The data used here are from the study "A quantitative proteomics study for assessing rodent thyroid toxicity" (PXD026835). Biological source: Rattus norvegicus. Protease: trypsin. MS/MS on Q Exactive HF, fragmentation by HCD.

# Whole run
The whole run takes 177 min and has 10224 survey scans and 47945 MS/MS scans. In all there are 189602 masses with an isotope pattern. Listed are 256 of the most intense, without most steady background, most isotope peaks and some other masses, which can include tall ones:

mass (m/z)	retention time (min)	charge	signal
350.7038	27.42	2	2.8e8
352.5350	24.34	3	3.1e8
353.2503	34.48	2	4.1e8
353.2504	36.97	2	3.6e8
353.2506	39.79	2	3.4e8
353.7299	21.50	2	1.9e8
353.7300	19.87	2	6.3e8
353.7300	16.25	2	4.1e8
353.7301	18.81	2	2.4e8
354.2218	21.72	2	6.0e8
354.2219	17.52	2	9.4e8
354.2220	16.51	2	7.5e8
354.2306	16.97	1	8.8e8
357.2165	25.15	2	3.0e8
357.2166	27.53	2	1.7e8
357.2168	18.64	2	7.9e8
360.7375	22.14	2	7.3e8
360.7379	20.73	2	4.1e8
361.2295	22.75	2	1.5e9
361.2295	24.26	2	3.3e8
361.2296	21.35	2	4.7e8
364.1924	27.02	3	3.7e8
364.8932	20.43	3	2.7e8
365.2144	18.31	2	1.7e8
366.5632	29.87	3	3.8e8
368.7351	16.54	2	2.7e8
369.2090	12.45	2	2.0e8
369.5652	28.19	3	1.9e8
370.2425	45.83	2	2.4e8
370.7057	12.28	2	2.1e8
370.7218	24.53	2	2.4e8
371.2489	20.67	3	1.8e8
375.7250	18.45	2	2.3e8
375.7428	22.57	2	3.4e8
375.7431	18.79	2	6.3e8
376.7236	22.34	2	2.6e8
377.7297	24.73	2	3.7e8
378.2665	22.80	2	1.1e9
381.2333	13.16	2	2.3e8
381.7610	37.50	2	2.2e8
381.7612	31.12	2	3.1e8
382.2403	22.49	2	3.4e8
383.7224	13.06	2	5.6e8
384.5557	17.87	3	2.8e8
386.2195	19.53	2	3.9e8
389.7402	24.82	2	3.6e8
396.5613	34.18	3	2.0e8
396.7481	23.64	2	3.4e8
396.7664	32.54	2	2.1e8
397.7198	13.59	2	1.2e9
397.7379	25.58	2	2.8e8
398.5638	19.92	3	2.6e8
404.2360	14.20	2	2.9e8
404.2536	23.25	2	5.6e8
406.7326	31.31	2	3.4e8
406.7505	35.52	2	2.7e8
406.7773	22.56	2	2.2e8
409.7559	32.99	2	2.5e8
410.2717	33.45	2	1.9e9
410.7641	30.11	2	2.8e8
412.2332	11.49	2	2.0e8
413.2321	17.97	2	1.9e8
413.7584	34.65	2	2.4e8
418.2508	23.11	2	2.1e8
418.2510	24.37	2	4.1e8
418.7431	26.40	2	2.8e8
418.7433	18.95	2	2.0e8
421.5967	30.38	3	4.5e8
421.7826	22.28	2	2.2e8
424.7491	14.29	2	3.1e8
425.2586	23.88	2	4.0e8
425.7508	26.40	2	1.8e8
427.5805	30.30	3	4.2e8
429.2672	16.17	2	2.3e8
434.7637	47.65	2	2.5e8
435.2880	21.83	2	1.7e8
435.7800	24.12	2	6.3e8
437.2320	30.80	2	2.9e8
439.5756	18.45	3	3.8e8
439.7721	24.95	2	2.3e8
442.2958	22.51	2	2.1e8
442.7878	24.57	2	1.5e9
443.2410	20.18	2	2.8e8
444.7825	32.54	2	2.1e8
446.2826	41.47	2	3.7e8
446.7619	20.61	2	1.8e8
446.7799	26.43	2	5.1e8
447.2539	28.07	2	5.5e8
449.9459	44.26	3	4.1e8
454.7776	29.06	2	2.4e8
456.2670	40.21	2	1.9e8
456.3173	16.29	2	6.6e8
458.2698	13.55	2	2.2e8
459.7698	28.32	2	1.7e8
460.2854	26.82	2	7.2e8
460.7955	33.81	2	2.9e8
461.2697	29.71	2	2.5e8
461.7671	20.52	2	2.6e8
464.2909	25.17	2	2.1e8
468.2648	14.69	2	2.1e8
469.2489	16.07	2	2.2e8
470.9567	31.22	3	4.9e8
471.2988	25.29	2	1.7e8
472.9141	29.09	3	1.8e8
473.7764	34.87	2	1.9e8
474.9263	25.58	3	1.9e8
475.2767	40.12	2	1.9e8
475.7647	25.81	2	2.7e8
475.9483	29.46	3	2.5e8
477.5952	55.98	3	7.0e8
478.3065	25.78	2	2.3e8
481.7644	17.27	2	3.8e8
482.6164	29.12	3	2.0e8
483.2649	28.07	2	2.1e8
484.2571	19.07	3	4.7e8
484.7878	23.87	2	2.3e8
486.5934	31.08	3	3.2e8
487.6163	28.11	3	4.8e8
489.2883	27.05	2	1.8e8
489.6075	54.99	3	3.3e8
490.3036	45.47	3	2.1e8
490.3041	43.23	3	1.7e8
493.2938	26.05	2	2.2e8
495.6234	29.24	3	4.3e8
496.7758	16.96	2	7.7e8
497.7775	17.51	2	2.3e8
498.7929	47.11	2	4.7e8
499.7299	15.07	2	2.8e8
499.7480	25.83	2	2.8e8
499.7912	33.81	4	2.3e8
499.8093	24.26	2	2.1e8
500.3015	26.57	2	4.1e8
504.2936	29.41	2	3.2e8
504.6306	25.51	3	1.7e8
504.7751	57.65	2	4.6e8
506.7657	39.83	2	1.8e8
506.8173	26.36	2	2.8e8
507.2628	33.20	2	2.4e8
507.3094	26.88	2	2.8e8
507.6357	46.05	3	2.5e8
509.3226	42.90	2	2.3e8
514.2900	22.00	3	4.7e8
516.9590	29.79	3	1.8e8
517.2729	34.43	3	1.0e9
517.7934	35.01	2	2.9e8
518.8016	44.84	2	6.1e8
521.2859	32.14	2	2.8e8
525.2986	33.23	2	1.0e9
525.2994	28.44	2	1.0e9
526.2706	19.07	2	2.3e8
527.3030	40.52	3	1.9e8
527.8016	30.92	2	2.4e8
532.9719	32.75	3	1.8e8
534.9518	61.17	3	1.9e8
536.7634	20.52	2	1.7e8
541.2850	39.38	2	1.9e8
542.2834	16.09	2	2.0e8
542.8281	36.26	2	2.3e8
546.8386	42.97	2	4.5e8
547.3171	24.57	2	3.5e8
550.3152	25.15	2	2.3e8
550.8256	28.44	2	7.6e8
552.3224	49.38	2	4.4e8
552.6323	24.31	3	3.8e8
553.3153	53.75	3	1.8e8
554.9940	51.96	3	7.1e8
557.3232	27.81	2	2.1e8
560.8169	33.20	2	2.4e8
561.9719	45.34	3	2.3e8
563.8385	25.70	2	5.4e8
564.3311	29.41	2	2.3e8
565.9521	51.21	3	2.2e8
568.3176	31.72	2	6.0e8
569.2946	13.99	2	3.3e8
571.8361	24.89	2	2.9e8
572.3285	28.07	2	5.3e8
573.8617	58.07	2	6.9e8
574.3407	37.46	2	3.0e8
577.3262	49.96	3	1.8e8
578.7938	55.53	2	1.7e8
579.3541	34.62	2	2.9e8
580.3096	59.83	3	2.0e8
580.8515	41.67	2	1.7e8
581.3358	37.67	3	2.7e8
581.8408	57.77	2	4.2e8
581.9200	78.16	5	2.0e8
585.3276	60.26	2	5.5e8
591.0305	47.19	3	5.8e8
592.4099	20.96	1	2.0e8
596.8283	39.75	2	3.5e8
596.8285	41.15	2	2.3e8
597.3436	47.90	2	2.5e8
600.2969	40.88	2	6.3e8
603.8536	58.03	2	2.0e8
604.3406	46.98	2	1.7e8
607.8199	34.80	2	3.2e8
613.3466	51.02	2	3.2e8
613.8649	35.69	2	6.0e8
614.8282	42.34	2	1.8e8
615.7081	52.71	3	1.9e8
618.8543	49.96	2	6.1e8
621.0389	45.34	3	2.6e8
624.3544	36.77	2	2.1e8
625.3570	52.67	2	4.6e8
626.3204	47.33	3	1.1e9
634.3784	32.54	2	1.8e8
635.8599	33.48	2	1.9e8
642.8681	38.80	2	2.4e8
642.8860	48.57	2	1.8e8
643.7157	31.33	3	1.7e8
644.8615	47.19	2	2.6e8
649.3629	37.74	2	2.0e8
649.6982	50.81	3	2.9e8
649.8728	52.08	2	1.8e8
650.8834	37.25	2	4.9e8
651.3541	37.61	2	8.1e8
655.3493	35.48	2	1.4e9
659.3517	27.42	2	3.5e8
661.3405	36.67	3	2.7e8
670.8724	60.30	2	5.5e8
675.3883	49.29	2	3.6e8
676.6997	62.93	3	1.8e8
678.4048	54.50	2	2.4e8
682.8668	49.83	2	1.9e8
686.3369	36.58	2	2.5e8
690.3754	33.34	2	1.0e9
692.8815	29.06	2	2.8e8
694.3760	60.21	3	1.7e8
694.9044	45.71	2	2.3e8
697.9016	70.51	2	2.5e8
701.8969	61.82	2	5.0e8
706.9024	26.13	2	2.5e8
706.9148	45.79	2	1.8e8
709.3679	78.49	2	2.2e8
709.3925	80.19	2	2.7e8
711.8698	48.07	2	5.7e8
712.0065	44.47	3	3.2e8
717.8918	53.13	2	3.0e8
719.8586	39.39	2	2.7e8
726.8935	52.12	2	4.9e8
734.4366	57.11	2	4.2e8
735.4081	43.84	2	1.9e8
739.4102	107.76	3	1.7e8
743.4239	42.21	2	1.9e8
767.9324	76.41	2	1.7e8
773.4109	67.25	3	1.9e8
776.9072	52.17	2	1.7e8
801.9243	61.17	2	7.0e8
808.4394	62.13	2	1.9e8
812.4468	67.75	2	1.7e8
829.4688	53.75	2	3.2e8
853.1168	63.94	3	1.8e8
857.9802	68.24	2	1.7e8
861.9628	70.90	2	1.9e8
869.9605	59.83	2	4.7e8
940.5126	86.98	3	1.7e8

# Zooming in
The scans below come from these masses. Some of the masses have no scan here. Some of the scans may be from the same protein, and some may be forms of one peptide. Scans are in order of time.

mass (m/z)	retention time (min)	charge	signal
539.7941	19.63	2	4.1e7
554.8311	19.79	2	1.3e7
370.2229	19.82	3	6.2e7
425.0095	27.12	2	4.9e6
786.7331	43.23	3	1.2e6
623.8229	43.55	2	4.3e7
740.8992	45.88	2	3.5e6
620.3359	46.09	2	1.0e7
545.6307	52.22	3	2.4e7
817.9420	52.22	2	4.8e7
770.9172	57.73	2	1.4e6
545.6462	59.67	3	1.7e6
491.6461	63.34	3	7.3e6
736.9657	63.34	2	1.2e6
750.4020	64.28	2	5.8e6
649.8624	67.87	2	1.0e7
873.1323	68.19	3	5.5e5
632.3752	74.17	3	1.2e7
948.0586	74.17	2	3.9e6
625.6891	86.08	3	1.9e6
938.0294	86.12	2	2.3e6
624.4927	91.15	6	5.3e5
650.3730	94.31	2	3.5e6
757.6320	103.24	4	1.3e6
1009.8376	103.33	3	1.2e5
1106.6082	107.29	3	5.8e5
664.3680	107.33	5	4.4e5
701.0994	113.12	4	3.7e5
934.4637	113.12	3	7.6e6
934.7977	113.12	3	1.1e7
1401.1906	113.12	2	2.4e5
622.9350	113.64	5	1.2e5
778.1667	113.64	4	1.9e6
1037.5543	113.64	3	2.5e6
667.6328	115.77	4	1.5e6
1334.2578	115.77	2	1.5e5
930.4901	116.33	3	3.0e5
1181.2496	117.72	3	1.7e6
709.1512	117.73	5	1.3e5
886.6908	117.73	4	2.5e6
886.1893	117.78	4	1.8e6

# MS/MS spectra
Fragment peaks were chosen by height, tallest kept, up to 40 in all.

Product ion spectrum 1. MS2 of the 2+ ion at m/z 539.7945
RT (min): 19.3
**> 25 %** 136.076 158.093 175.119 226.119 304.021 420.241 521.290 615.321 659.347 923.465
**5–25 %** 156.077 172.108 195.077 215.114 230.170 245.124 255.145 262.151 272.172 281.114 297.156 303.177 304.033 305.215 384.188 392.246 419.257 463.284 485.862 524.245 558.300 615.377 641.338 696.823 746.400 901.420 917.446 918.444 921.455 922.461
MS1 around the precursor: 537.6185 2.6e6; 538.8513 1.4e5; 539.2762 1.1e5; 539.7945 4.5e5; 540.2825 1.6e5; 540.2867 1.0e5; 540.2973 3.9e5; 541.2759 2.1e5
Ion assignments:
mz,ion
158.09,y1-17
175.12,y1
226.12,internal PQ
245.12,y2-17
262.15,y2
297.16,internal PQA
305.22,tag ion
384.19,internal PQAS
392.25,a1
420.24,b1
521.29,b2
558.30,y5
641.34,y6-18
659.35,y6
746.40,b4
Best candidate: (tmtpro)-DTPQASR, probability 0.70

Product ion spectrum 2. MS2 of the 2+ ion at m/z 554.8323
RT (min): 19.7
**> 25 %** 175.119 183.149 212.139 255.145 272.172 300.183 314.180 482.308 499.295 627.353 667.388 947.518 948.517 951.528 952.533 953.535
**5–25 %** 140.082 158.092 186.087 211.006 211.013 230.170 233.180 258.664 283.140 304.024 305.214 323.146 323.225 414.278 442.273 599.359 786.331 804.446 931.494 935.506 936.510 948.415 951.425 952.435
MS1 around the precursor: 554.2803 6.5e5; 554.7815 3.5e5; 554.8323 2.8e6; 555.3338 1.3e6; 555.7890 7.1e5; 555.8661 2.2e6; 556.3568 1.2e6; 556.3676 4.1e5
Ion assignments:
mz,ion
158.09,y1-17
175.12,y1
255.15,y2-17
272.17,y2
283.14,internal GQP
305.21,tag ion
414.28,a1
442.27,b1
482.31,y4
499.30,b2
599.36,a3
627.35,b3
667.39,y6
Best candidate: (tmtpro)-HGQPIPR, probability 0.98

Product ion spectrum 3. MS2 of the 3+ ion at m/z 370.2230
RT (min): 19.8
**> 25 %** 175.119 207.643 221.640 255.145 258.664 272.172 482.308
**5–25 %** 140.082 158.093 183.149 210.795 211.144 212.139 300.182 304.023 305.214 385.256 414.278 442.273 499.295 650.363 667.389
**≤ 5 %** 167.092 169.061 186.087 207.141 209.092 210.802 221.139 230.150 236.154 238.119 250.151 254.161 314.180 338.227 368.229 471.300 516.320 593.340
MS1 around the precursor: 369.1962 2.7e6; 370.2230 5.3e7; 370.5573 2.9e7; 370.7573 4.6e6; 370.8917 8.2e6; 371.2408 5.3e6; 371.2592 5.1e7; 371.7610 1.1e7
The same neutral mass as scan 2, at another charge and at about the same time. The peaks in common include that scan's b1, b2, y1, y2, y4 and y6.
Ion assignments:
mz,ion
158.09,y1-17
175.12,y1
183.15,internal PI-28
186.09,internal GQ
211.14,internal PI
221.64,b1^2
250.15,b2^2
254.16,y2-18
255.15,y2-17
272.17,y2
305.21,tag ion
314.18,b3^2
368.23,y3-17
385.26,y3
414.28,a1
442.27,b1
471.30,a2
482.31,y4
499.30,b2
593.34,y5-17
650.36,y6-17
667.39,y6
Best candidate: (tmtpro)-HGQPIPR, probability 0.99

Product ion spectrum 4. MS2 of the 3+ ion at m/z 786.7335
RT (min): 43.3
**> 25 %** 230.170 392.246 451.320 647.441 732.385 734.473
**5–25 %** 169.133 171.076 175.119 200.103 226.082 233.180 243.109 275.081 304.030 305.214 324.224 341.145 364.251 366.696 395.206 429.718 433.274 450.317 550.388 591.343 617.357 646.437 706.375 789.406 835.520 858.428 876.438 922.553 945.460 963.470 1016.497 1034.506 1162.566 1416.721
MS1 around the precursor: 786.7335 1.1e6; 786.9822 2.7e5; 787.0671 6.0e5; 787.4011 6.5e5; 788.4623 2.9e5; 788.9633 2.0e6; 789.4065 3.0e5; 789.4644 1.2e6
Ion assignments:
mz,ion
200.10,internal AQ
243.11,internal QN
275.08,internal NC(cam)
305.21,tag ion
324.22,y3^2
341.15,internal PQD
364.25,a1
392.25,b1
451.32,y1
550.39,y2
617.36,b3
647.44,y3
732.39,b4
734.47,y4
789.41,b5
835.52,y5
858.43,b6-18
876.44,b6
922.55,y6
945.46,b7-18
963.47,b7
1016.50,b8-18
1034.51,b8
1162.57,b9
Best candidate: (tmtpro)-SPQDGSSAQNC(cam)STSPVK(tmtpro), probability 0.99

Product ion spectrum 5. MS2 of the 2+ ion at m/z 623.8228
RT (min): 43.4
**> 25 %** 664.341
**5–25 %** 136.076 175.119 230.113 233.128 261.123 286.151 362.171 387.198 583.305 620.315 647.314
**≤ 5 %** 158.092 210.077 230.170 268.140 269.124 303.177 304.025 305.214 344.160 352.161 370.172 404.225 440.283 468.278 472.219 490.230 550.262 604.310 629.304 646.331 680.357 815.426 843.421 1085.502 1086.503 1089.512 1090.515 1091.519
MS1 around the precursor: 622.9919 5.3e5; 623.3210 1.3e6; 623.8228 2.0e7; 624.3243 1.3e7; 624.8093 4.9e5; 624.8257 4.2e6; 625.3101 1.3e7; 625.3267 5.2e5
Ion assignments:
mz,ion
136.08,Imm-Y
158.09,y1-17
175.12,y1
230.11,internal TQ
233.13,internal PY-28
261.12,internal PY
286.15,y2-17
303.18,y2
305.21,tag ion
344.16,internal PYT-18
362.17,internal PYT
387.20,y3-17
404.23,y3
440.28,a1
468.28,b1
490.23,internal PYTQ
550.26,y4-17
583.31,b2
646.33,y5-18
647.31,y5-17
664.34,y5
680.36,b3
815.43,a4
843.42,b4
Best candidate: (tmtpro)-YDPYTQR, probability 0.99

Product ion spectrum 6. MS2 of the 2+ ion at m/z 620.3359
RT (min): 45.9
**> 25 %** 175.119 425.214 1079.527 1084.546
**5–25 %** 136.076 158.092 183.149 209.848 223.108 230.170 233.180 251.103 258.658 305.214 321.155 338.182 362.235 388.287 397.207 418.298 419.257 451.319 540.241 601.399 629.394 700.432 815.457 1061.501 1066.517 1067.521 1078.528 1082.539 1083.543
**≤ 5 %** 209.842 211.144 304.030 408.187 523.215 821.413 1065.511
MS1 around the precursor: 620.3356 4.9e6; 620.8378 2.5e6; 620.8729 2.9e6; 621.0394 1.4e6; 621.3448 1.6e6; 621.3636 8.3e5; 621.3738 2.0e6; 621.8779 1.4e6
Ion assignments:
mz,ion
136.08,Imm-Y
158.09,y1-17
175.12,y1
183.15,internal PL-28
211.14,internal PL
223.11,internal SY-28
251.10,internal SY
305.21,tag ion
321.16,y2-17
338.18,y2
362.24,b1
397.21,internal PLAD
408.19,y3-17
419.26,b2
425.21,y3
523.22,y4-17
540.24,y4
601.40,a4
629.39,b4
700.43,b5
815.46,b6
821.41,y7
Best candidate: (tmtpro)-GGPLADSYR, probability 0.99

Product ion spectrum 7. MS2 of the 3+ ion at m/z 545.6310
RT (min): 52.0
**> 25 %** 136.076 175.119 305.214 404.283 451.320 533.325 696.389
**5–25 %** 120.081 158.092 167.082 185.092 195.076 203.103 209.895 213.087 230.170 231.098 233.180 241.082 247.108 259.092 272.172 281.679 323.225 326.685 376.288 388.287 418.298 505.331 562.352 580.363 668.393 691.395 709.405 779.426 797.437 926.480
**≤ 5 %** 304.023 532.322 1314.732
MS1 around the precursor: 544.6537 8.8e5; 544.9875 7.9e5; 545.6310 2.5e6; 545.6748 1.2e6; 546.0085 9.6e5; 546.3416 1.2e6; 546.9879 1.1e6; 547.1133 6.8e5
Ion assignments:
mz,ion
136.08,Imm-Y
203.10,internal TE-28
213.09,internal TE-18
231.10,internal TE
241.08,internal EE-18
259.09,internal EE
281.68,y2-18^2
305.21,tag ion
376.29,a1
404.28,b1
451.32,y1
505.33,a2
533.33,b2
562.35,y2-18
580.36,y2
668.39,a3
691.40,y3-18
696.39,b3
709.41,y3
779.43,b4-18
797.44,b4
926.48,b5
Best candidate: (tmtpro)-VEYTEEEK(tmtpro), probability 0.99

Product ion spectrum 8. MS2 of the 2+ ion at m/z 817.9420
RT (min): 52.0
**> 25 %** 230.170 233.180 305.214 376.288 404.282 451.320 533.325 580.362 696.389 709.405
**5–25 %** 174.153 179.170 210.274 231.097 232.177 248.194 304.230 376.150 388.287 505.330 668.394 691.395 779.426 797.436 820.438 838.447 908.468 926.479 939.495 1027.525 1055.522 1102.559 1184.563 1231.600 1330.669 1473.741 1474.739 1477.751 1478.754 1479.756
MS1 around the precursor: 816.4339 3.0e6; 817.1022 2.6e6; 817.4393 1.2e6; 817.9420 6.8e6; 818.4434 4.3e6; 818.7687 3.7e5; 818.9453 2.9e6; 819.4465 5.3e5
Same neutral mass as scan 7, in a different charge state and at about the same time. Recurring here: that scan's b1, b2, b3, b4, b5, y1, y2 and y3.
Ion assignments:
mz,ion
231.10,internal TE
305.21,tag ion
376.29,a1
404.28,b1
451.32,y1
505.33,a2
533.33,b2
580.36,y2
668.39,a3
691.40,y3-18
696.39,b3
709.41,y3
779.43,b4-18
797.44,b4
820.44,y4-18
838.45,y4
908.47,b5-18
926.48,b5
939.50,y5
1027.53,a6
1055.52,b6
1102.56,y6
1184.56,b7
1231.60,y7
Best candidate: (tmtpro)-VEYTEEEK(tmtpro), probability 0.99

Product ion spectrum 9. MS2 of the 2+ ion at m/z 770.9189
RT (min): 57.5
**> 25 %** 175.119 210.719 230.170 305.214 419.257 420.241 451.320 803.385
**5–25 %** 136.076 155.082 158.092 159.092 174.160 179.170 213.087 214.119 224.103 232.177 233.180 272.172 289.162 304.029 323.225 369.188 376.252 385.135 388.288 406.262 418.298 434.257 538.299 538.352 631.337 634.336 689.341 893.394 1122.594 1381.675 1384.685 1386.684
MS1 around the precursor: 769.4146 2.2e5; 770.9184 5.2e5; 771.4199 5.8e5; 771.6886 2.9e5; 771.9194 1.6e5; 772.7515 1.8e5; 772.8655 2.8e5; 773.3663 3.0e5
Ion assignments:
mz,ion
159.09,Imm-W
305.21,tag ion
420.24,b1
451.32,y1
538.35,y2
689.34,b4
Best candidate: (tmtpro)-N(deam)GPDQWSK(tmtpro), probability 0.60

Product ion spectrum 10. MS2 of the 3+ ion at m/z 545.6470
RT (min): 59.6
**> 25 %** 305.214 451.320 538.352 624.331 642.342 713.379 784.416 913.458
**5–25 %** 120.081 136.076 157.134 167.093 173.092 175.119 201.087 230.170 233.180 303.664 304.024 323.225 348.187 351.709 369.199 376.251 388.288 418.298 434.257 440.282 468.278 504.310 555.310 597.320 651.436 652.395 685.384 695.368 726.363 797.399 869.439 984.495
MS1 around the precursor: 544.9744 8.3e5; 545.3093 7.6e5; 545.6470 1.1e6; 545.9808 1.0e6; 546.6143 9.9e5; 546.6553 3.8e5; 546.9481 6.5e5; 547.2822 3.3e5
Ion assignments:
mz,ion
136.08,Imm-Y
173.09,internal AE-28
201.09,internal AE
305.21,tag ion
440.28,a1
451.32,y1
468.28,b1
538.35,y2
555.31,b2
624.33,b3-18
642.34,b3
651.44,y3
685.38,a4
695.37,b4-18
713.38,b4
784.42,b5
913.46,b6
984.50,b7
Best candidate: (tmtpro)-YSSAAEAISK(tmtpro), probability 0.99

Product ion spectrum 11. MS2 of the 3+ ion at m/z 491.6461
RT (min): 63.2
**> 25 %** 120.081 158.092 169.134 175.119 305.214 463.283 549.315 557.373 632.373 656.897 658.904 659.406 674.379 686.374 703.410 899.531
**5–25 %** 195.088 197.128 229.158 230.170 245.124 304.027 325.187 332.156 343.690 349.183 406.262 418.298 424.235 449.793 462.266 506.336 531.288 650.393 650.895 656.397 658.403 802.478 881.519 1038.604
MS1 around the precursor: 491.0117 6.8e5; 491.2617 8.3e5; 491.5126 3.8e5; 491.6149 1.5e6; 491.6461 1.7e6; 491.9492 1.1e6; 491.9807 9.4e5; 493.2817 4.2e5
Ion assignments:
mz,ion
158.09,y1-17
169.13,internal PV-28
175.12,y1
197.13,internal PV
245.12,y2-17
305.21,tag ion
325.19,internal PVAG
332.16,y3-17
349.18,y3
418.30,b1
449.79,b6^2
462.27,y4
506.34,b7^2
557.37,b2-17
632.37,y6
703.41,y7
802.48,y8
881.52,y9-18
899.53,y9
1038.60,y10-17
Best candidate: (tmtpro)-LRPVAGLLSSR, probability 0.99

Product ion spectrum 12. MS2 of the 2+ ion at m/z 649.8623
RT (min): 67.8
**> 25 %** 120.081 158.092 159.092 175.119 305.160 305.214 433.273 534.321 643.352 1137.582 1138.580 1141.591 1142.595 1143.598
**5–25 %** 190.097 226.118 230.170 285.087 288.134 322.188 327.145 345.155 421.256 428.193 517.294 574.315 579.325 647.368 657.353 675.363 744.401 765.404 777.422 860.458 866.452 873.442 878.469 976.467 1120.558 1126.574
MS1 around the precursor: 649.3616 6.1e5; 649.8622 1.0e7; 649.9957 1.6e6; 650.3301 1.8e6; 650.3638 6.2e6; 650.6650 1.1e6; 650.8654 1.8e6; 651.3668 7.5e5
Ion assignments:
mz,ion
120.08,Imm-F
158.09,y1-17
159.09,Imm-W
175.12,y1
288.13,internal TW
305.16,y2-17
305.21,tag ion
322.19,y2
327.15,internal TWG-18
345.16,internal TWG
421.26,y3
433.27,b1
517.29,b2-17
534.32,b2
579.33,y5
765.40,y6
777.42,b4
860.46,b5-18
866.45,y7
878.47,b5
Best candidate: (tmtpro)-QTWGTVFR, probability 0.99

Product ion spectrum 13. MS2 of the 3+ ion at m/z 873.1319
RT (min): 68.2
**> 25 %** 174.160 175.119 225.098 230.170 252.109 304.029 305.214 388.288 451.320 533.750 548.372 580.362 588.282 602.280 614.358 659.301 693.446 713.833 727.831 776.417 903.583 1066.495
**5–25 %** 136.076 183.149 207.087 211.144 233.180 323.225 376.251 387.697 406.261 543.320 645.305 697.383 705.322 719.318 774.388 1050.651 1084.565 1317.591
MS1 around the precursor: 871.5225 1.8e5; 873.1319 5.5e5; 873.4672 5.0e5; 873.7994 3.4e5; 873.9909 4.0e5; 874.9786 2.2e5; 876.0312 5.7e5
Ion assignments:
mz,ion
136.08,Imm-Y
183.15,internal PL-28
211.14,internal PL
252.11,internal HN
305.21,tag ion
387.70,b4^2
406.26,b1
451.32,y1
533.75,b6^2
543.32,b2
580.36,y2
602.28,b7^2
614.36,b3
659.30,b8^2
693.45,y3
719.32,b9-17^2
727.83,b9^2
774.39,b4
903.58,y5
1050.65,y6
1066.50,b6
1317.59,b8
Best candidate: (tmtpro)-THAC(cam)YEHNHIFPLLEK(tmtpro), probability 0.99

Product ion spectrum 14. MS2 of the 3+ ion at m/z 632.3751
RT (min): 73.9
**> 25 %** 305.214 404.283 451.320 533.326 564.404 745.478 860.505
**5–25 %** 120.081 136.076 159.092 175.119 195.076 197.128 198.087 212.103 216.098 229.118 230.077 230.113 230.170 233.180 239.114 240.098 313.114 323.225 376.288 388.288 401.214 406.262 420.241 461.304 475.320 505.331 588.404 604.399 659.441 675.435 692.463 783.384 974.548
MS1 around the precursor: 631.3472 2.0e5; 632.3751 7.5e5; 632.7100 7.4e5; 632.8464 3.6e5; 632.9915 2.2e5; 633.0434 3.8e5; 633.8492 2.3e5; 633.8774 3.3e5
Ion assignments:
mz,ion
198.09,internal NT-18
212.10,internal TQ-18
216.10,internal NT
229.12,internal EV
230.08,internal DN
230.11,internal TQ
305.21,tag ion
376.29,a1
404.28,b1
451.32,y1
505.33,a2
533.33,b2
564.40,y2
604.40,a3
675.44,y3-17
692.46,y3
745.48,b4
860.51,b5
974.55,b6
Best candidate: (tmtpro)-VEVLDNTQQLK(tmtpro), probability 0.99

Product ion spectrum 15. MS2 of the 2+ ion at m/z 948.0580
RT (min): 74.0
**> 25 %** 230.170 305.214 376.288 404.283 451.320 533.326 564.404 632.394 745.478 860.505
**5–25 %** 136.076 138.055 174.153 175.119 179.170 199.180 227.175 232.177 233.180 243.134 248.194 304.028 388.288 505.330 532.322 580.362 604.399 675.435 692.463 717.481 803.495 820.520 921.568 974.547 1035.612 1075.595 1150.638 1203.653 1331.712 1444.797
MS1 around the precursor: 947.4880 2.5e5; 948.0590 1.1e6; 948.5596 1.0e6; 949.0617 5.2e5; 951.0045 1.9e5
Same neutral mass as scan 14, in a different charge state and at about the same time. Recurring here: that scan's b1, b2, b4, b5, b6, y1, y2 and y3.
Ion assignments:
mz,ion
305.21,tag ion
376.29,a1
404.28,b1
451.32,y1
505.33,a2
533.33,b2
564.40,y2
604.40,a3
632.39,b3
675.44,y3-17
692.46,y3
717.48,a4
745.48,b4
803.50,y4-17
820.52,y4
860.51,b5
921.57,y5
974.55,b6
1035.61,y6
1075.60,b7
1150.64,y7
1203.65,b8
1331.71,b9
1444.80,b10
Best candidate: (tmtpro)-VEVLDNTQQLK(tmtpro), probability 0.99

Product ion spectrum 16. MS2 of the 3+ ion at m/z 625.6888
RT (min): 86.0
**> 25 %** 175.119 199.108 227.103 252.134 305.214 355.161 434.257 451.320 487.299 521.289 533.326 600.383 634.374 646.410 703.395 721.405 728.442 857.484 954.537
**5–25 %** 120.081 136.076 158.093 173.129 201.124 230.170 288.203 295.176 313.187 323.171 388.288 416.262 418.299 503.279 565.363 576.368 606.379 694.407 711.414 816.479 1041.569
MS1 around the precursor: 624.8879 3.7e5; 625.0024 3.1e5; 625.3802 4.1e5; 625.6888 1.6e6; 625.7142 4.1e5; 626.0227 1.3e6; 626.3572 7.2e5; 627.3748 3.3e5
Ion assignments:
mz,ion
158.09,y1-17
173.13,internal SI-28
175.12,y1
199.11,internal PE-28
201.12,internal SI
227.10,internal PE
288.20,y2
305.21,tag ion
313.19,internal QLA
355.16,internal PEQ
416.26,y3
434.26,b1
487.30,y4
503.28,b2-18
521.29,b2
600.38,y5
606.38,a3
634.37,b3
703.40,b4-18
711.41,y6-17
721.41,b4
728.44,y6
816.48,b5-18
857.48,y7
954.54,y8
1041.57,y9
Best candidate: (tmtpro)-ESISLSPEQLAQLR, probability 0.99

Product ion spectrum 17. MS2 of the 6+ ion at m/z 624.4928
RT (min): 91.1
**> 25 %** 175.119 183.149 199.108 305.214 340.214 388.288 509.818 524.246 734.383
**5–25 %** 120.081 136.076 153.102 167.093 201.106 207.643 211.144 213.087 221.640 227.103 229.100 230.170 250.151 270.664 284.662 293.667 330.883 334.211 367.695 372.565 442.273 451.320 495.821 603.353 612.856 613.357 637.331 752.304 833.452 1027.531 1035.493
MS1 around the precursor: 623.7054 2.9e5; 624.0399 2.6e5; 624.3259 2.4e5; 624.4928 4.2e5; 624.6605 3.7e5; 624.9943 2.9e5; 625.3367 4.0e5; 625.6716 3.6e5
Ion assignments:
mz,ion
120.08,Imm-F
136.08,Imm-Y
175.12,y1
183.15,internal PL-28
199.11,internal TP
201.11,internal PM-28
211.14,internal PL
213.09,internal PD
221.64,b1^2
227.10,internal PE
229.10,internal PM
250.15,b2^2
284.66,b3-18^2
293.67,b3^2
305.21,tag ion
340.21,b4^3
367.70,y6^2
372.57,b5^3
442.27,b1
509.82,b4^2
524.25,y4
637.33,y5
734.38,y6
752.30,internal PDIC(cam)HE
833.45,y7
1027.53,y9
Best candidate: (tmtpro)-HGSK(tmtpro)PMYTPEPDIC(cam)HELLGHVPLFSDR isolated at M+1, probability 0.90

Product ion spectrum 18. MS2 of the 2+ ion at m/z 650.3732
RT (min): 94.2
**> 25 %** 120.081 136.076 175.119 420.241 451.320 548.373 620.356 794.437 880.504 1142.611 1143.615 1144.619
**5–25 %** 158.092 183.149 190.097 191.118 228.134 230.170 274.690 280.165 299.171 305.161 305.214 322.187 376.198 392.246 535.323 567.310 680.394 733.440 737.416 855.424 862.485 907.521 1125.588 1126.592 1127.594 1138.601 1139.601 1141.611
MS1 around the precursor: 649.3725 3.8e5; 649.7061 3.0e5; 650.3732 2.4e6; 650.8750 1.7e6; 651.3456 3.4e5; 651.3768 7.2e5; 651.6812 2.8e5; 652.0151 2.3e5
Ion assignments:
mz,ion
120.08,Imm-F
158.09,y1-17
175.12,y1
228.13,internal LGG
299.17,internal GGLA
305.16,y2-17
305.21,tag ion
322.19,y2
376.20,y3-17
392.25,a1
420.24,b1
567.31,b2
620.36,y6
680.39,b3
733.44,y7
737.42,b4
794.44,b5
880.50,y8
907.52,b6
Best candidate: (tmtpro)-DFLGGLAFR, probability 0.99

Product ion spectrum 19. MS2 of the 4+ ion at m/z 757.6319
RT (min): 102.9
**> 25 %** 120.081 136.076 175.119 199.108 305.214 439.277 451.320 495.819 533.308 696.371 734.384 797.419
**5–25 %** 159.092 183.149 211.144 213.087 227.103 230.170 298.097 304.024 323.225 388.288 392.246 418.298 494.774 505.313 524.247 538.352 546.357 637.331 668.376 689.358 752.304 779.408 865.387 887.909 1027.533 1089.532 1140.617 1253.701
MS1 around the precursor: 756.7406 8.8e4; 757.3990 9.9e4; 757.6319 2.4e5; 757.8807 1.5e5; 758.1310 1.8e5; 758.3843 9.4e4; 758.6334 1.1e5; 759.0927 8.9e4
Ion assignments:
mz,ion
120.08,Imm-F
136.08,Imm-Y
175.12,y1
183.15,internal PL-28
199.11,internal TP
211.14,internal PL
213.09,internal PD
227.10,internal PE
298.10,internal C(cam)H
305.21,tag ion
505.31,a2
524.25,y4
533.31,b2
637.33,y5
668.38,a3
696.37,b3
734.38,y6
752.30,internal PDIC(cam)HE
779.41,b4-18
797.42,b4
887.91,b12^2
1027.53,y9
1140.62,y10
1253.70,y11
Best candidate: (tmtpro)-PMYTPEPDIC(cam)HELLGHVPLFSDR, probability 0.90

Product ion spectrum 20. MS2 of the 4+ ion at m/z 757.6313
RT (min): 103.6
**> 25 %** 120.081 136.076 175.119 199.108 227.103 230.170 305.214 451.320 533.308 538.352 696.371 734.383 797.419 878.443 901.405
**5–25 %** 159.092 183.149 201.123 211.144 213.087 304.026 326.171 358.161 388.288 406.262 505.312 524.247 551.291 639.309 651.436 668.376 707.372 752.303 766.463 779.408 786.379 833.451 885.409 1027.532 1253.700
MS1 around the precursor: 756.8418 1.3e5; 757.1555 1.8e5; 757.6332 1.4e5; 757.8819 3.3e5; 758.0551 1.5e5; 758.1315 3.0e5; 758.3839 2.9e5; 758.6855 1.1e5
Same precursor as scan 19. The peaks in common include that scan's b2, b3, b4, y1, y4, y6, y9 and y11.
Ion assignments:
mz,ion
120.08,Imm-F
136.08,Imm-Y
175.12,y1
183.15,internal PL-28
199.11,internal TP
211.14,internal PL
213.09,internal PD
227.10,internal PE
305.21,tag ion
326.17,internal PDI
505.31,a2
524.25,y4
533.31,b2
668.38,a3
696.37,b3
734.38,y6
752.30,internal PDIC(cam)HE
779.41,b4-18
797.42,b4
833.45,y7
1027.53,y9
1253.70,y11
Best candidate: (tmtpro)-PMYTPEPDIC(cam)HELLGHVPLFSDR, probability 0.90

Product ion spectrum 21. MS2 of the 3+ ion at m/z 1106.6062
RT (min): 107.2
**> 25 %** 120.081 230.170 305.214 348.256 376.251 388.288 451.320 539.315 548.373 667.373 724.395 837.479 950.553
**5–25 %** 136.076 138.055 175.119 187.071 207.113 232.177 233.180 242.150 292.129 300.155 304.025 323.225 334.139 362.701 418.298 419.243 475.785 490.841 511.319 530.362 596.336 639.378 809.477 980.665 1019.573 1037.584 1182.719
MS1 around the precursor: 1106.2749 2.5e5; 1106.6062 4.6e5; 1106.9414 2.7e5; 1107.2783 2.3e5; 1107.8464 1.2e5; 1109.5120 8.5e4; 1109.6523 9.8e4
Ion assignments:
mz,ion
120.08,Imm-F
136.08,Imm-Y
187.07,internal GE
242.15,internal LQ
292.13,internal QY
300.16,internal GEL
305.21,tag ion
334.14,internal FGE
348.26,a1
376.25,b1
451.32,y1
490.84,y3^2
511.32,a2
530.36,y2-18
539.32,b2
548.37,y2
596.34,b3
639.38,a4
667.37,b4
724.40,b5
837.48,b6
Best candidate: (tmtpro)-AYGAGLLSSFGELQYC(cam)LSDK(tmtpro)PK(tmtpro) isolated at M+1, probability 0.95

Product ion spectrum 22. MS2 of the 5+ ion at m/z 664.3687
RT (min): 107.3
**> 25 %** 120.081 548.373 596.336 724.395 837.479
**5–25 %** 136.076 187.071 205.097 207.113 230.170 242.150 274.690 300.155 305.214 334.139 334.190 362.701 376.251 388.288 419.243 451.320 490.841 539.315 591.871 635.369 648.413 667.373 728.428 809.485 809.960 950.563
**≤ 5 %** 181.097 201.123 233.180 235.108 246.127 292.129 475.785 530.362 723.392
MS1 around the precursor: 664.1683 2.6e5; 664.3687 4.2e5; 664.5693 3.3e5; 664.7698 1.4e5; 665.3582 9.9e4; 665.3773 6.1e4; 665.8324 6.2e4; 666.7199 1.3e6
Ion assignments:
mz,ion
120.08,Imm-F
136.08,Imm-Y
187.07,internal GE
201.12,internal LS
205.10,internal FG
207.11,internal SF-28
235.11,internal SF
242.15,internal LQ
274.69,y2^2
292.13,internal QY
300.16,internal GEL
305.21,tag ion
334.14,internal FGE
376.25,b1
451.32,y1
490.84,y3^2
530.36,y2-18
539.32,b2
548.37,y2
591.87,y5^2
596.34,b3
635.37,internal SDK(tmtpro)
648.41,y6^2
667.37,b4
724.40,b5
728.43,y7^2
809.49,a6
809.96,y8^2
837.48,b6
950.56,b7
Best candidate: (tmtpro)-AYGAGLLSSFGELQYC(cam)LSDK(tmtpro)PK(tmtpro) isolated at M+1, probability 0.99

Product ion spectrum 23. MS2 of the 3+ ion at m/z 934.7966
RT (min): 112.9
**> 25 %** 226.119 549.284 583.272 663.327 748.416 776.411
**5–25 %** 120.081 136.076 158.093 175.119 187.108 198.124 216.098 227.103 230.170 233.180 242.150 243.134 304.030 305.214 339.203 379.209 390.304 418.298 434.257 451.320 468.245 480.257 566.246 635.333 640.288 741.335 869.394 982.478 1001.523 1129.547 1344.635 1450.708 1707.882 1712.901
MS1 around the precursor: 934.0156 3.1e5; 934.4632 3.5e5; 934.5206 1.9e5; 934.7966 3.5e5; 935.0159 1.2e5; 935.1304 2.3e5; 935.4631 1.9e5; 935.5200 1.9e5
Ion assignments:
mz,ion
120.08,Imm-F
158.09,y1-17
175.12,y1
187.11,internal VS
198.12,internal PQ-28
216.10,internal SQ
226.12,internal PQ
242.15,internal QL
243.13,internal LE
305.21,tag ion
339.20,internal IPQ
379.21,y3
434.26,b1
468.25,internal PQLE
480.26,y4
549.28,b2
583.27,internal PQLED
635.33,a3
640.29,y5
663.33,b3
741.34,y6
748.42,a4
776.41,b4
869.39,y7
982.48,y8
1001.52,b6
1129.55,y9
1344.64,y11
Best candidate: (tmtpro)-EDNIPQLEDVSQFLQTC(cam)TGFR isolated at M+1, probability 0.99

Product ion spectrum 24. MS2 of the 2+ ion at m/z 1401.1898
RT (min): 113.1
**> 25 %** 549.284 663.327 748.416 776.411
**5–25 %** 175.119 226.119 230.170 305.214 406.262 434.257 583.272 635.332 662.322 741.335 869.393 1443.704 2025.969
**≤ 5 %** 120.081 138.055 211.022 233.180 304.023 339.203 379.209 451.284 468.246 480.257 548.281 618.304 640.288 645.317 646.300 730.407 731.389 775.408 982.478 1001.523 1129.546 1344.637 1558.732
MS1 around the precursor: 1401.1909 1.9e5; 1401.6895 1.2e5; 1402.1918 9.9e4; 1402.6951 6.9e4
Ion assignments:
mz,ion
120.08,Imm-F
175.12,y1
226.12,internal PQ
305.21,tag ion
339.20,internal IPQ
379.21,y3
406.26,a1
434.26,b1
468.25,internal PQLE
480.26,y4
549.28,b2
583.27,internal PQLED
635.33,a3
640.29,y5
645.32,b3-18
646.30,b3-17
663.33,b3
741.34,y6
748.42,a4
776.41,b4
869.39,y7
982.48,y8
1001.52,b6
1129.55,y9
1344.64,y11
1443.70,y12
1558.73,y13
2025.97,y17
Best candidate: (tmtpro)-EDNIPQLEDVSQFLQTC(cam)TGFR, probability 0.99

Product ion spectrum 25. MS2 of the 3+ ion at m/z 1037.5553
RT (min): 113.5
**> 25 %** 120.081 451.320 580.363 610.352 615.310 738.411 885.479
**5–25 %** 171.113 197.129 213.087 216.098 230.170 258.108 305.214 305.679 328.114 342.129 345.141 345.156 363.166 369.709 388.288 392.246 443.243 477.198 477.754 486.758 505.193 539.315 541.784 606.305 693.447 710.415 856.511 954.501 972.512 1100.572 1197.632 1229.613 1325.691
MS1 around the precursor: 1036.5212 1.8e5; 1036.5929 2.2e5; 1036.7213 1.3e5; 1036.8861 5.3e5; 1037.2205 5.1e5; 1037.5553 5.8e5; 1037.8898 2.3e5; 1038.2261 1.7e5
Ion assignments:
mz,ion
120.08,Imm-F
171.11,internal IG
213.09,internal PD
216.10,internal SQ
258.11,internal QE
305.21,tag ion
342.13,internal PDE
345.14,internal SQE
345.16,internal QFS-18
363.17,internal QFS
392.25,b1
451.32,y1
505.19,internal PDEY
539.32,b2
541.78,y6-18^2
580.36,y2
610.35,b3
693.45,y3
710.42,a4
738.41,b4
856.51,y4
885.48,b5
954.50,b6-18
972.51,b6
1100.57,b7
1197.63,y7
1229.61,b8
1325.69,y9
Best candidate: (tmtpro)-SFAQFSQEIGLASLGAPDEYIEK(tmtpro) isolated at M+2, probability 0.99

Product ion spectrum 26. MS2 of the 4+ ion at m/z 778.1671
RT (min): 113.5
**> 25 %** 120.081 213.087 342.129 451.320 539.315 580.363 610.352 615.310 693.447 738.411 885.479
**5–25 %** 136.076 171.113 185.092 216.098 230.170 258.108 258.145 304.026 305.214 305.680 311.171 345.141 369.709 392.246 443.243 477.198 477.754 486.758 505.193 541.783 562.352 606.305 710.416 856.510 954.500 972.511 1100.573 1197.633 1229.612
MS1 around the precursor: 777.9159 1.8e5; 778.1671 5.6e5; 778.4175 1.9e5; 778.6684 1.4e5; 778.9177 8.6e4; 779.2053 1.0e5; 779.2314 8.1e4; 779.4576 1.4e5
Ion assignments:
mz,ion
120.08,Imm-F
136.08,Imm-Y
171.11,internal IG
185.09,internal PD-28
213.09,internal PD
216.10,internal SQ
258.11,internal QE
258.15,internal SLG
305.21,tag ion
342.13,internal PDE
345.14,internal SQE
392.25,b1
451.32,y1
505.19,internal PDEY
539.32,b2
541.78,y6-18^2
562.35,y2-18
580.36,y2
610.35,b3
693.45,y3
710.42,a4
738.41,b4
856.51,y4
885.48,b5
954.50,b6-18
972.51,b6
1100.57,b7
1197.63,y7
1229.61,b8
Best candidate: (tmtpro)-SFAQFSQEIGLASLGAPDEYIEK(tmtpro) isolated at M+1, probability 0.99

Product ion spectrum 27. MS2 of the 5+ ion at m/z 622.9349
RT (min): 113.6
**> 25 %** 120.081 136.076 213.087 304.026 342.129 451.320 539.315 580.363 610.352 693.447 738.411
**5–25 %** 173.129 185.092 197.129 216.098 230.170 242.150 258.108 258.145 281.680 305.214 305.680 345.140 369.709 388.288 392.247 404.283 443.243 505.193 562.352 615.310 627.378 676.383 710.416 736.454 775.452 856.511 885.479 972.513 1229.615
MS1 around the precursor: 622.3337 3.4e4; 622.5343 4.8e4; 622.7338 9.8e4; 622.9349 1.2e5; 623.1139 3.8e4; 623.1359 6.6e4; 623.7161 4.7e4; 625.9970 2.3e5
Ion assignments:
mz,ion
120.08,Imm-F
136.08,Imm-Y
185.09,internal PD-28
213.09,internal PD
216.10,internal SQ
242.15,internal GLA
258.11,internal QE
258.15,internal SLG
281.68,y2-18^2
305.21,tag ion
342.13,internal PDE
345.14,internal SQE
392.25,b1
451.32,y1
505.19,internal PDEY
539.32,b2
562.35,y2-18
580.36,y2
610.35,b3
693.45,y3
710.42,a4
738.41,b4
856.51,y4
885.48,b5
972.51,b6
1229.62,b8
Best candidate: (tmtpro)-SFAQFSQEIGLASLGAPDEYIEK(tmtpro) isolated at M+2, probability 0.99

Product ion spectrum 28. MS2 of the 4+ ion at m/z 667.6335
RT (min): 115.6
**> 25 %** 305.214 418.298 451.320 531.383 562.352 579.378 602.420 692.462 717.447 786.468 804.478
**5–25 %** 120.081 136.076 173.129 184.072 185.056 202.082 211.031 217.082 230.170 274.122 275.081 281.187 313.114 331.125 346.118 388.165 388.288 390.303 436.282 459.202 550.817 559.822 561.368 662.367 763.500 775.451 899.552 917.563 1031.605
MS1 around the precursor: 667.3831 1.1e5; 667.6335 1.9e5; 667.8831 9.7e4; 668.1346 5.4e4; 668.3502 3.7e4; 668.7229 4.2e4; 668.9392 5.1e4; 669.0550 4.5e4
Ion assignments:
mz,ion
184.07,internal NS-18
202.08,internal NS
217.08,internal SE
274.12,internal LC(cam)
275.08,internal C(cam)N
305.21,tag ion
313.11,internal NSE-18
331.13,internal NSE
346.12,internal C(cam)NA
388.17,internal LC(cam)N
390.30,a1
418.30,b1
451.32,y1
459.20,internal LC(cam)NA
531.38,b2
561.37,y2-18
562.35,y2-17
579.38,y2
602.42,b3
692.46,y3
717.45,b4
763.50,y4
786.47,b5-18
804.48,b5
899.55,b6-18
917.56,b6
1031.61,b7
Best candidate: (tmtpro)-ILADSINSEVGILC(cam)NALQK(tmtpro) isolated at M+1, probability 0.99

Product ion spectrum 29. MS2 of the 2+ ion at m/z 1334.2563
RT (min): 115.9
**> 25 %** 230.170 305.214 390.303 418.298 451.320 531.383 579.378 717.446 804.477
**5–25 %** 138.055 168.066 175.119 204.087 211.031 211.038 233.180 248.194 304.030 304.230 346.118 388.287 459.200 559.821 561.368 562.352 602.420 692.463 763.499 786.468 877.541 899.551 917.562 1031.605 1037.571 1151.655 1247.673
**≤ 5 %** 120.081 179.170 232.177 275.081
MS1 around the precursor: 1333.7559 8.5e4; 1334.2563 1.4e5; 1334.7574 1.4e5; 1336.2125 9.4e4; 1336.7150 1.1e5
Ion assignments:
mz,ion
275.08,internal C(cam)N
305.21,tag ion
346.12,internal C(cam)NA
390.30,a1
418.30,b1
451.32,y1
459.20,internal LC(cam)NA
531.38,b2
561.37,y2-18
562.35,y2-17
579.38,y2
602.42,b3
692.46,y3
717.45,b4
763.50,y4
786.47,b5-18
804.48,b5
877.54,y5
899.55,b6-18
917.56,b6
1031.61,b7
1037.57,y6
1247.67,b9
Best candidate: (tmtpro)-ILADSINSEVGILC(cam)NALQK(tmtpro) isolated at M+1, probability 0.99

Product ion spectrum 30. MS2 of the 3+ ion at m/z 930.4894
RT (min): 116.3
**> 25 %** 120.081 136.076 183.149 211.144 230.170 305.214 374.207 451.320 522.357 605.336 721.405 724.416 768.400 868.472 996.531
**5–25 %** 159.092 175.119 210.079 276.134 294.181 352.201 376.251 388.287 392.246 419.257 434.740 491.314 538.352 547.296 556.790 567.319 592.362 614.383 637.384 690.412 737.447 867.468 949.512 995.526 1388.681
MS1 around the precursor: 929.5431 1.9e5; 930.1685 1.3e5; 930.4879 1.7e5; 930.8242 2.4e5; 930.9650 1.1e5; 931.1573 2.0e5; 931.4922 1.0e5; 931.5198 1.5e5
Ion assignments:
mz,ion
120.08,Imm-F
136.08,Imm-Y
183.15,internal PL-28
211.14,internal PL
276.13,internal FQ
305.21,tag ion
374.21,internal PLY
392.25,b1
451.32,y1
491.31,b2
522.36,y2
592.36,b3
637.38,y3
721.41,b4
724.42,y4
868.47,b5
996.53,b6
Best candidate: (tmtpro)-SVTEFQPLYYVAESFSDAK(tmtpro), probability 0.99

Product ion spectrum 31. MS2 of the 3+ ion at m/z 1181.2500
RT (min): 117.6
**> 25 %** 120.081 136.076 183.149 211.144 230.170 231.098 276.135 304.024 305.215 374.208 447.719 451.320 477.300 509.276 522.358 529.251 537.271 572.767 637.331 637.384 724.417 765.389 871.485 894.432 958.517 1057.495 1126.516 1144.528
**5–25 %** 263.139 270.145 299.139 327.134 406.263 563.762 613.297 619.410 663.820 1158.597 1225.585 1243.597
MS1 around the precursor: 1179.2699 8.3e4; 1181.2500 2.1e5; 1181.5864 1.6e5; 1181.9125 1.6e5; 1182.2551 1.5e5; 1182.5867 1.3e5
Compared with scan 30, the neutral mass is about 752.28 Da heavier. The peaks in common include scan 30's y1, y2, y3 and y4. Shifted by that mass: scan 30's b1 to 1144.53 (b7 here), b2 to 1243.60 (b8 here).
Ion assignments:
mz,ion
120.08,Imm-F
136.08,Imm-Y
183.15,internal PL-28
211.14,internal PL
231.10,internal TE
263.14,internal YV
276.14,internal FQ
299.14,internal YY-28
305.22,tag ion
327.13,internal YY
374.21,internal PLY
406.26,b1
451.32,y1
477.30,b2
522.36,y2
537.27,internal PLYY
637.33,b3
637.38,y3
724.42,y4
765.39,b4
871.49,y5
894.43,b5
958.52,y6
1057.50,b6
1126.52,b7-18
1144.53,b7
1158.60,y8
1225.59,b8-18
1243.60,b8
Best candidate: (tmtpro)-TAC(cam)QEYSVTEFQPLYYVAESFSDAK(tmtpro), probability 0.99

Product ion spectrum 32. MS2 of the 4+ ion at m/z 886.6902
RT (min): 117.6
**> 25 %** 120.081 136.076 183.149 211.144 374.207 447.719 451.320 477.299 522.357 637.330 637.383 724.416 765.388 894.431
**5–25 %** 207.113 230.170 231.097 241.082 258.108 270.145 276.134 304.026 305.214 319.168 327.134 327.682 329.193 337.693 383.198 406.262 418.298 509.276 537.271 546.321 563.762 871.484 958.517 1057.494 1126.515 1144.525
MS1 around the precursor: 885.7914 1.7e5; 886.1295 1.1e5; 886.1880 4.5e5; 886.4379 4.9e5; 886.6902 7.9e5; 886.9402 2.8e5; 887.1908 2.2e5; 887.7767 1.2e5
Ion assignments:
mz,ion
120.08,Imm-F
136.08,Imm-Y
183.15,internal PL-28
211.14,internal PL
231.10,internal TE
258.11,internal QE
276.13,internal FQ
305.21,tag ion
327.13,internal YY
374.21,internal PLY
406.26,b1
451.32,y1
477.30,b2
522.36,y2
537.27,internal PLYY
637.33,b3
637.38,y3
724.42,y4
765.39,b4
871.48,y5
894.43,b5
958.52,y6
1057.49,b6
1126.52,b7-18
1144.53,b7
Best candidate: (tmtpro)-TAC(cam)QEYSVTEFQPLYYVAESFSDAK(tmtpro) isolated at M+2, probability 0.99

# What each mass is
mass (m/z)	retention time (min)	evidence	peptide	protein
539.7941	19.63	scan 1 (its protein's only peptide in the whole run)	(tmtpro)-DTPQASR (uncertain)	Nectin2, if the peptide is right (rests on one peptide)
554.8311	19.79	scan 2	(tmtpro)-HGQPIPR	Pah
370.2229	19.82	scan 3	(tmtpro)-HGQPIPR	Pah
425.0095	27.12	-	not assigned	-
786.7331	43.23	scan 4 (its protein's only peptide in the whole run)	(tmtpro)-SPQDGSSAQNC(cam)STSPVK(tmtpro)	Slc6a12 (rests on one peptide)
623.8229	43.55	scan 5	(tmtpro)-YDPYTQR	Pah (or a close relative)
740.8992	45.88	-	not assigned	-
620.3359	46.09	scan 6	(tmtpro)-GGPLADSYR	Ca1
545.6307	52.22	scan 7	(tmtpro)-VEYTEEEK(tmtpro)	Pah
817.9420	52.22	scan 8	(tmtpro)-VEYTEEEK(tmtpro)	Pah
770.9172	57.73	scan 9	(tmtpro)-N(deam)GPDQWSK(tmtpro) (uncertain)	Ca1, if the peptide is right
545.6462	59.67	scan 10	(tmtpro)-YSSAAEAISK(tmtpro)	Ca1
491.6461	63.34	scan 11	(tmtpro)-LRPVAGLLSSR	Pah
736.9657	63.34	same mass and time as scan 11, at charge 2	(tmtpro)-LRPVAGLLSSR	Pah
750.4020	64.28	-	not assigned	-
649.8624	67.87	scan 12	(tmtpro)-QTWGTVFR	Pah
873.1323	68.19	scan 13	(tmtpro)-THAC(cam)YEHNHIFPLLEK(tmtpro)	Pah
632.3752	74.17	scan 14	(tmtpro)-VEVLDNTQQLK(tmtpro)	Pah
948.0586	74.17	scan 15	(tmtpro)-VEVLDNTQQLK(tmtpro)	Pah
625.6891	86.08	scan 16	(tmtpro)-ESISLSPEQLAQLR	Ca1
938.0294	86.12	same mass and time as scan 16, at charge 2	(tmtpro)-ESISLSPEQLAQLR	Ca1
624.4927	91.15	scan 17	(tmtpro)-HGSK(tmtpro)PMYTPEPDIC(cam)HELLGHVPLFSDR isolated at M+1	Pah
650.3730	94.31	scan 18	(tmtpro)-DFLGGLAFR	Pah
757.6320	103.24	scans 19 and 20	(tmtpro)-PMYTPEPDIC(cam)HELLGHVPLFSDR	Pah
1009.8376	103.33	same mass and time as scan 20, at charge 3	(tmtpro)-PMYTPEPDIC(cam)HELLGHVPLFSDR	Pah
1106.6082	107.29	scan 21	(tmtpro)-AYGAGLLSSFGELQYC(cam)LSDK(tmtpro)PK(tmtpro) isolated at M+1	Pah
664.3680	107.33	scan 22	(tmtpro)-AYGAGLLSSFGELQYC(cam)LSDK(tmtpro)PK(tmtpro) isolated at M+1	Pah
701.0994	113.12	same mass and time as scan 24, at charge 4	(tmtpro)-EDNIPQLEDVSQFLQTC(cam)TGFR	Pah
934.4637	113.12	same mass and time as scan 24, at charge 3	(tmtpro)-EDNIPQLEDVSQFLQTC(cam)TGFR	Pah
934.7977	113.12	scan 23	(tmtpro)-EDNIPQLEDVSQFLQTC(cam)TGFR isolated at M+1	Pah
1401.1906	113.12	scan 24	(tmtpro)-EDNIPQLEDVSQFLQTC(cam)TGFR	Pah
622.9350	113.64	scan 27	(tmtpro)-SFAQFSQEIGLASLGAPDEYIEK(tmtpro) isolated at M+2	Pah
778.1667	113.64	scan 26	(tmtpro)-SFAQFSQEIGLASLGAPDEYIEK(tmtpro) isolated at M+1	Pah
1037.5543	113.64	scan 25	(tmtpro)-SFAQFSQEIGLASLGAPDEYIEK(tmtpro) isolated at M+2	Pah
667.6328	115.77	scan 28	(tmtpro)-ILADSINSEVGILC(cam)NALQK(tmtpro) isolated at M+1	Pah
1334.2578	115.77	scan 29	(tmtpro)-ILADSINSEVGILC(cam)NALQK(tmtpro) isolated at M+1	Pah
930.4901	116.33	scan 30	(tmtpro)-SVTEFQPLYYVAESFSDAK(tmtpro)	Pah
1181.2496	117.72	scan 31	(tmtpro)-TAC(cam)QEYSVTEFQPLYYVAESFSDAK(tmtpro)	Pah
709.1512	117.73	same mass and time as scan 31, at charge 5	(tmtpro)-TAC(cam)QEYSVTEFQPLYYVAESFSDAK(tmtpro)	Pah
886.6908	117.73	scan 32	(tmtpro)-TAC(cam)QEYSVTEFQPLYYVAESFSDAK(tmtpro) isolated at M+2	Pah
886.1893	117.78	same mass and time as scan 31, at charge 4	(tmtpro)-TAC(cam)QEYSVTEFQPLYYVAESFSDAK(tmtpro)	Pah

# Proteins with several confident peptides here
- Scans 2, 3, 5, 7, 8, 11, 12, 13, 14, 15, 17, 18, 19, 20, 21, 22, 23, 24, 25, 26, 27, 28, 29, 30, 31 and 32: 16 peptides of Phenylalanine-4-hydroxylase (Pah, P04176). These scans cover residues 170-192, 200-215, 221-261, 271-320, 342-363, 372-396 and 414-450 of its 453 residues. 1 of the peptides could also come from a close relative.
- Scans 6, 10 and 16: 3 peptides of Carbonic anhydrase 1 (Ca1, B0BNN3). These scans cover residues 82-90, 129-138 and 215-228 of its 261 residues. Scan 9 may belong here too.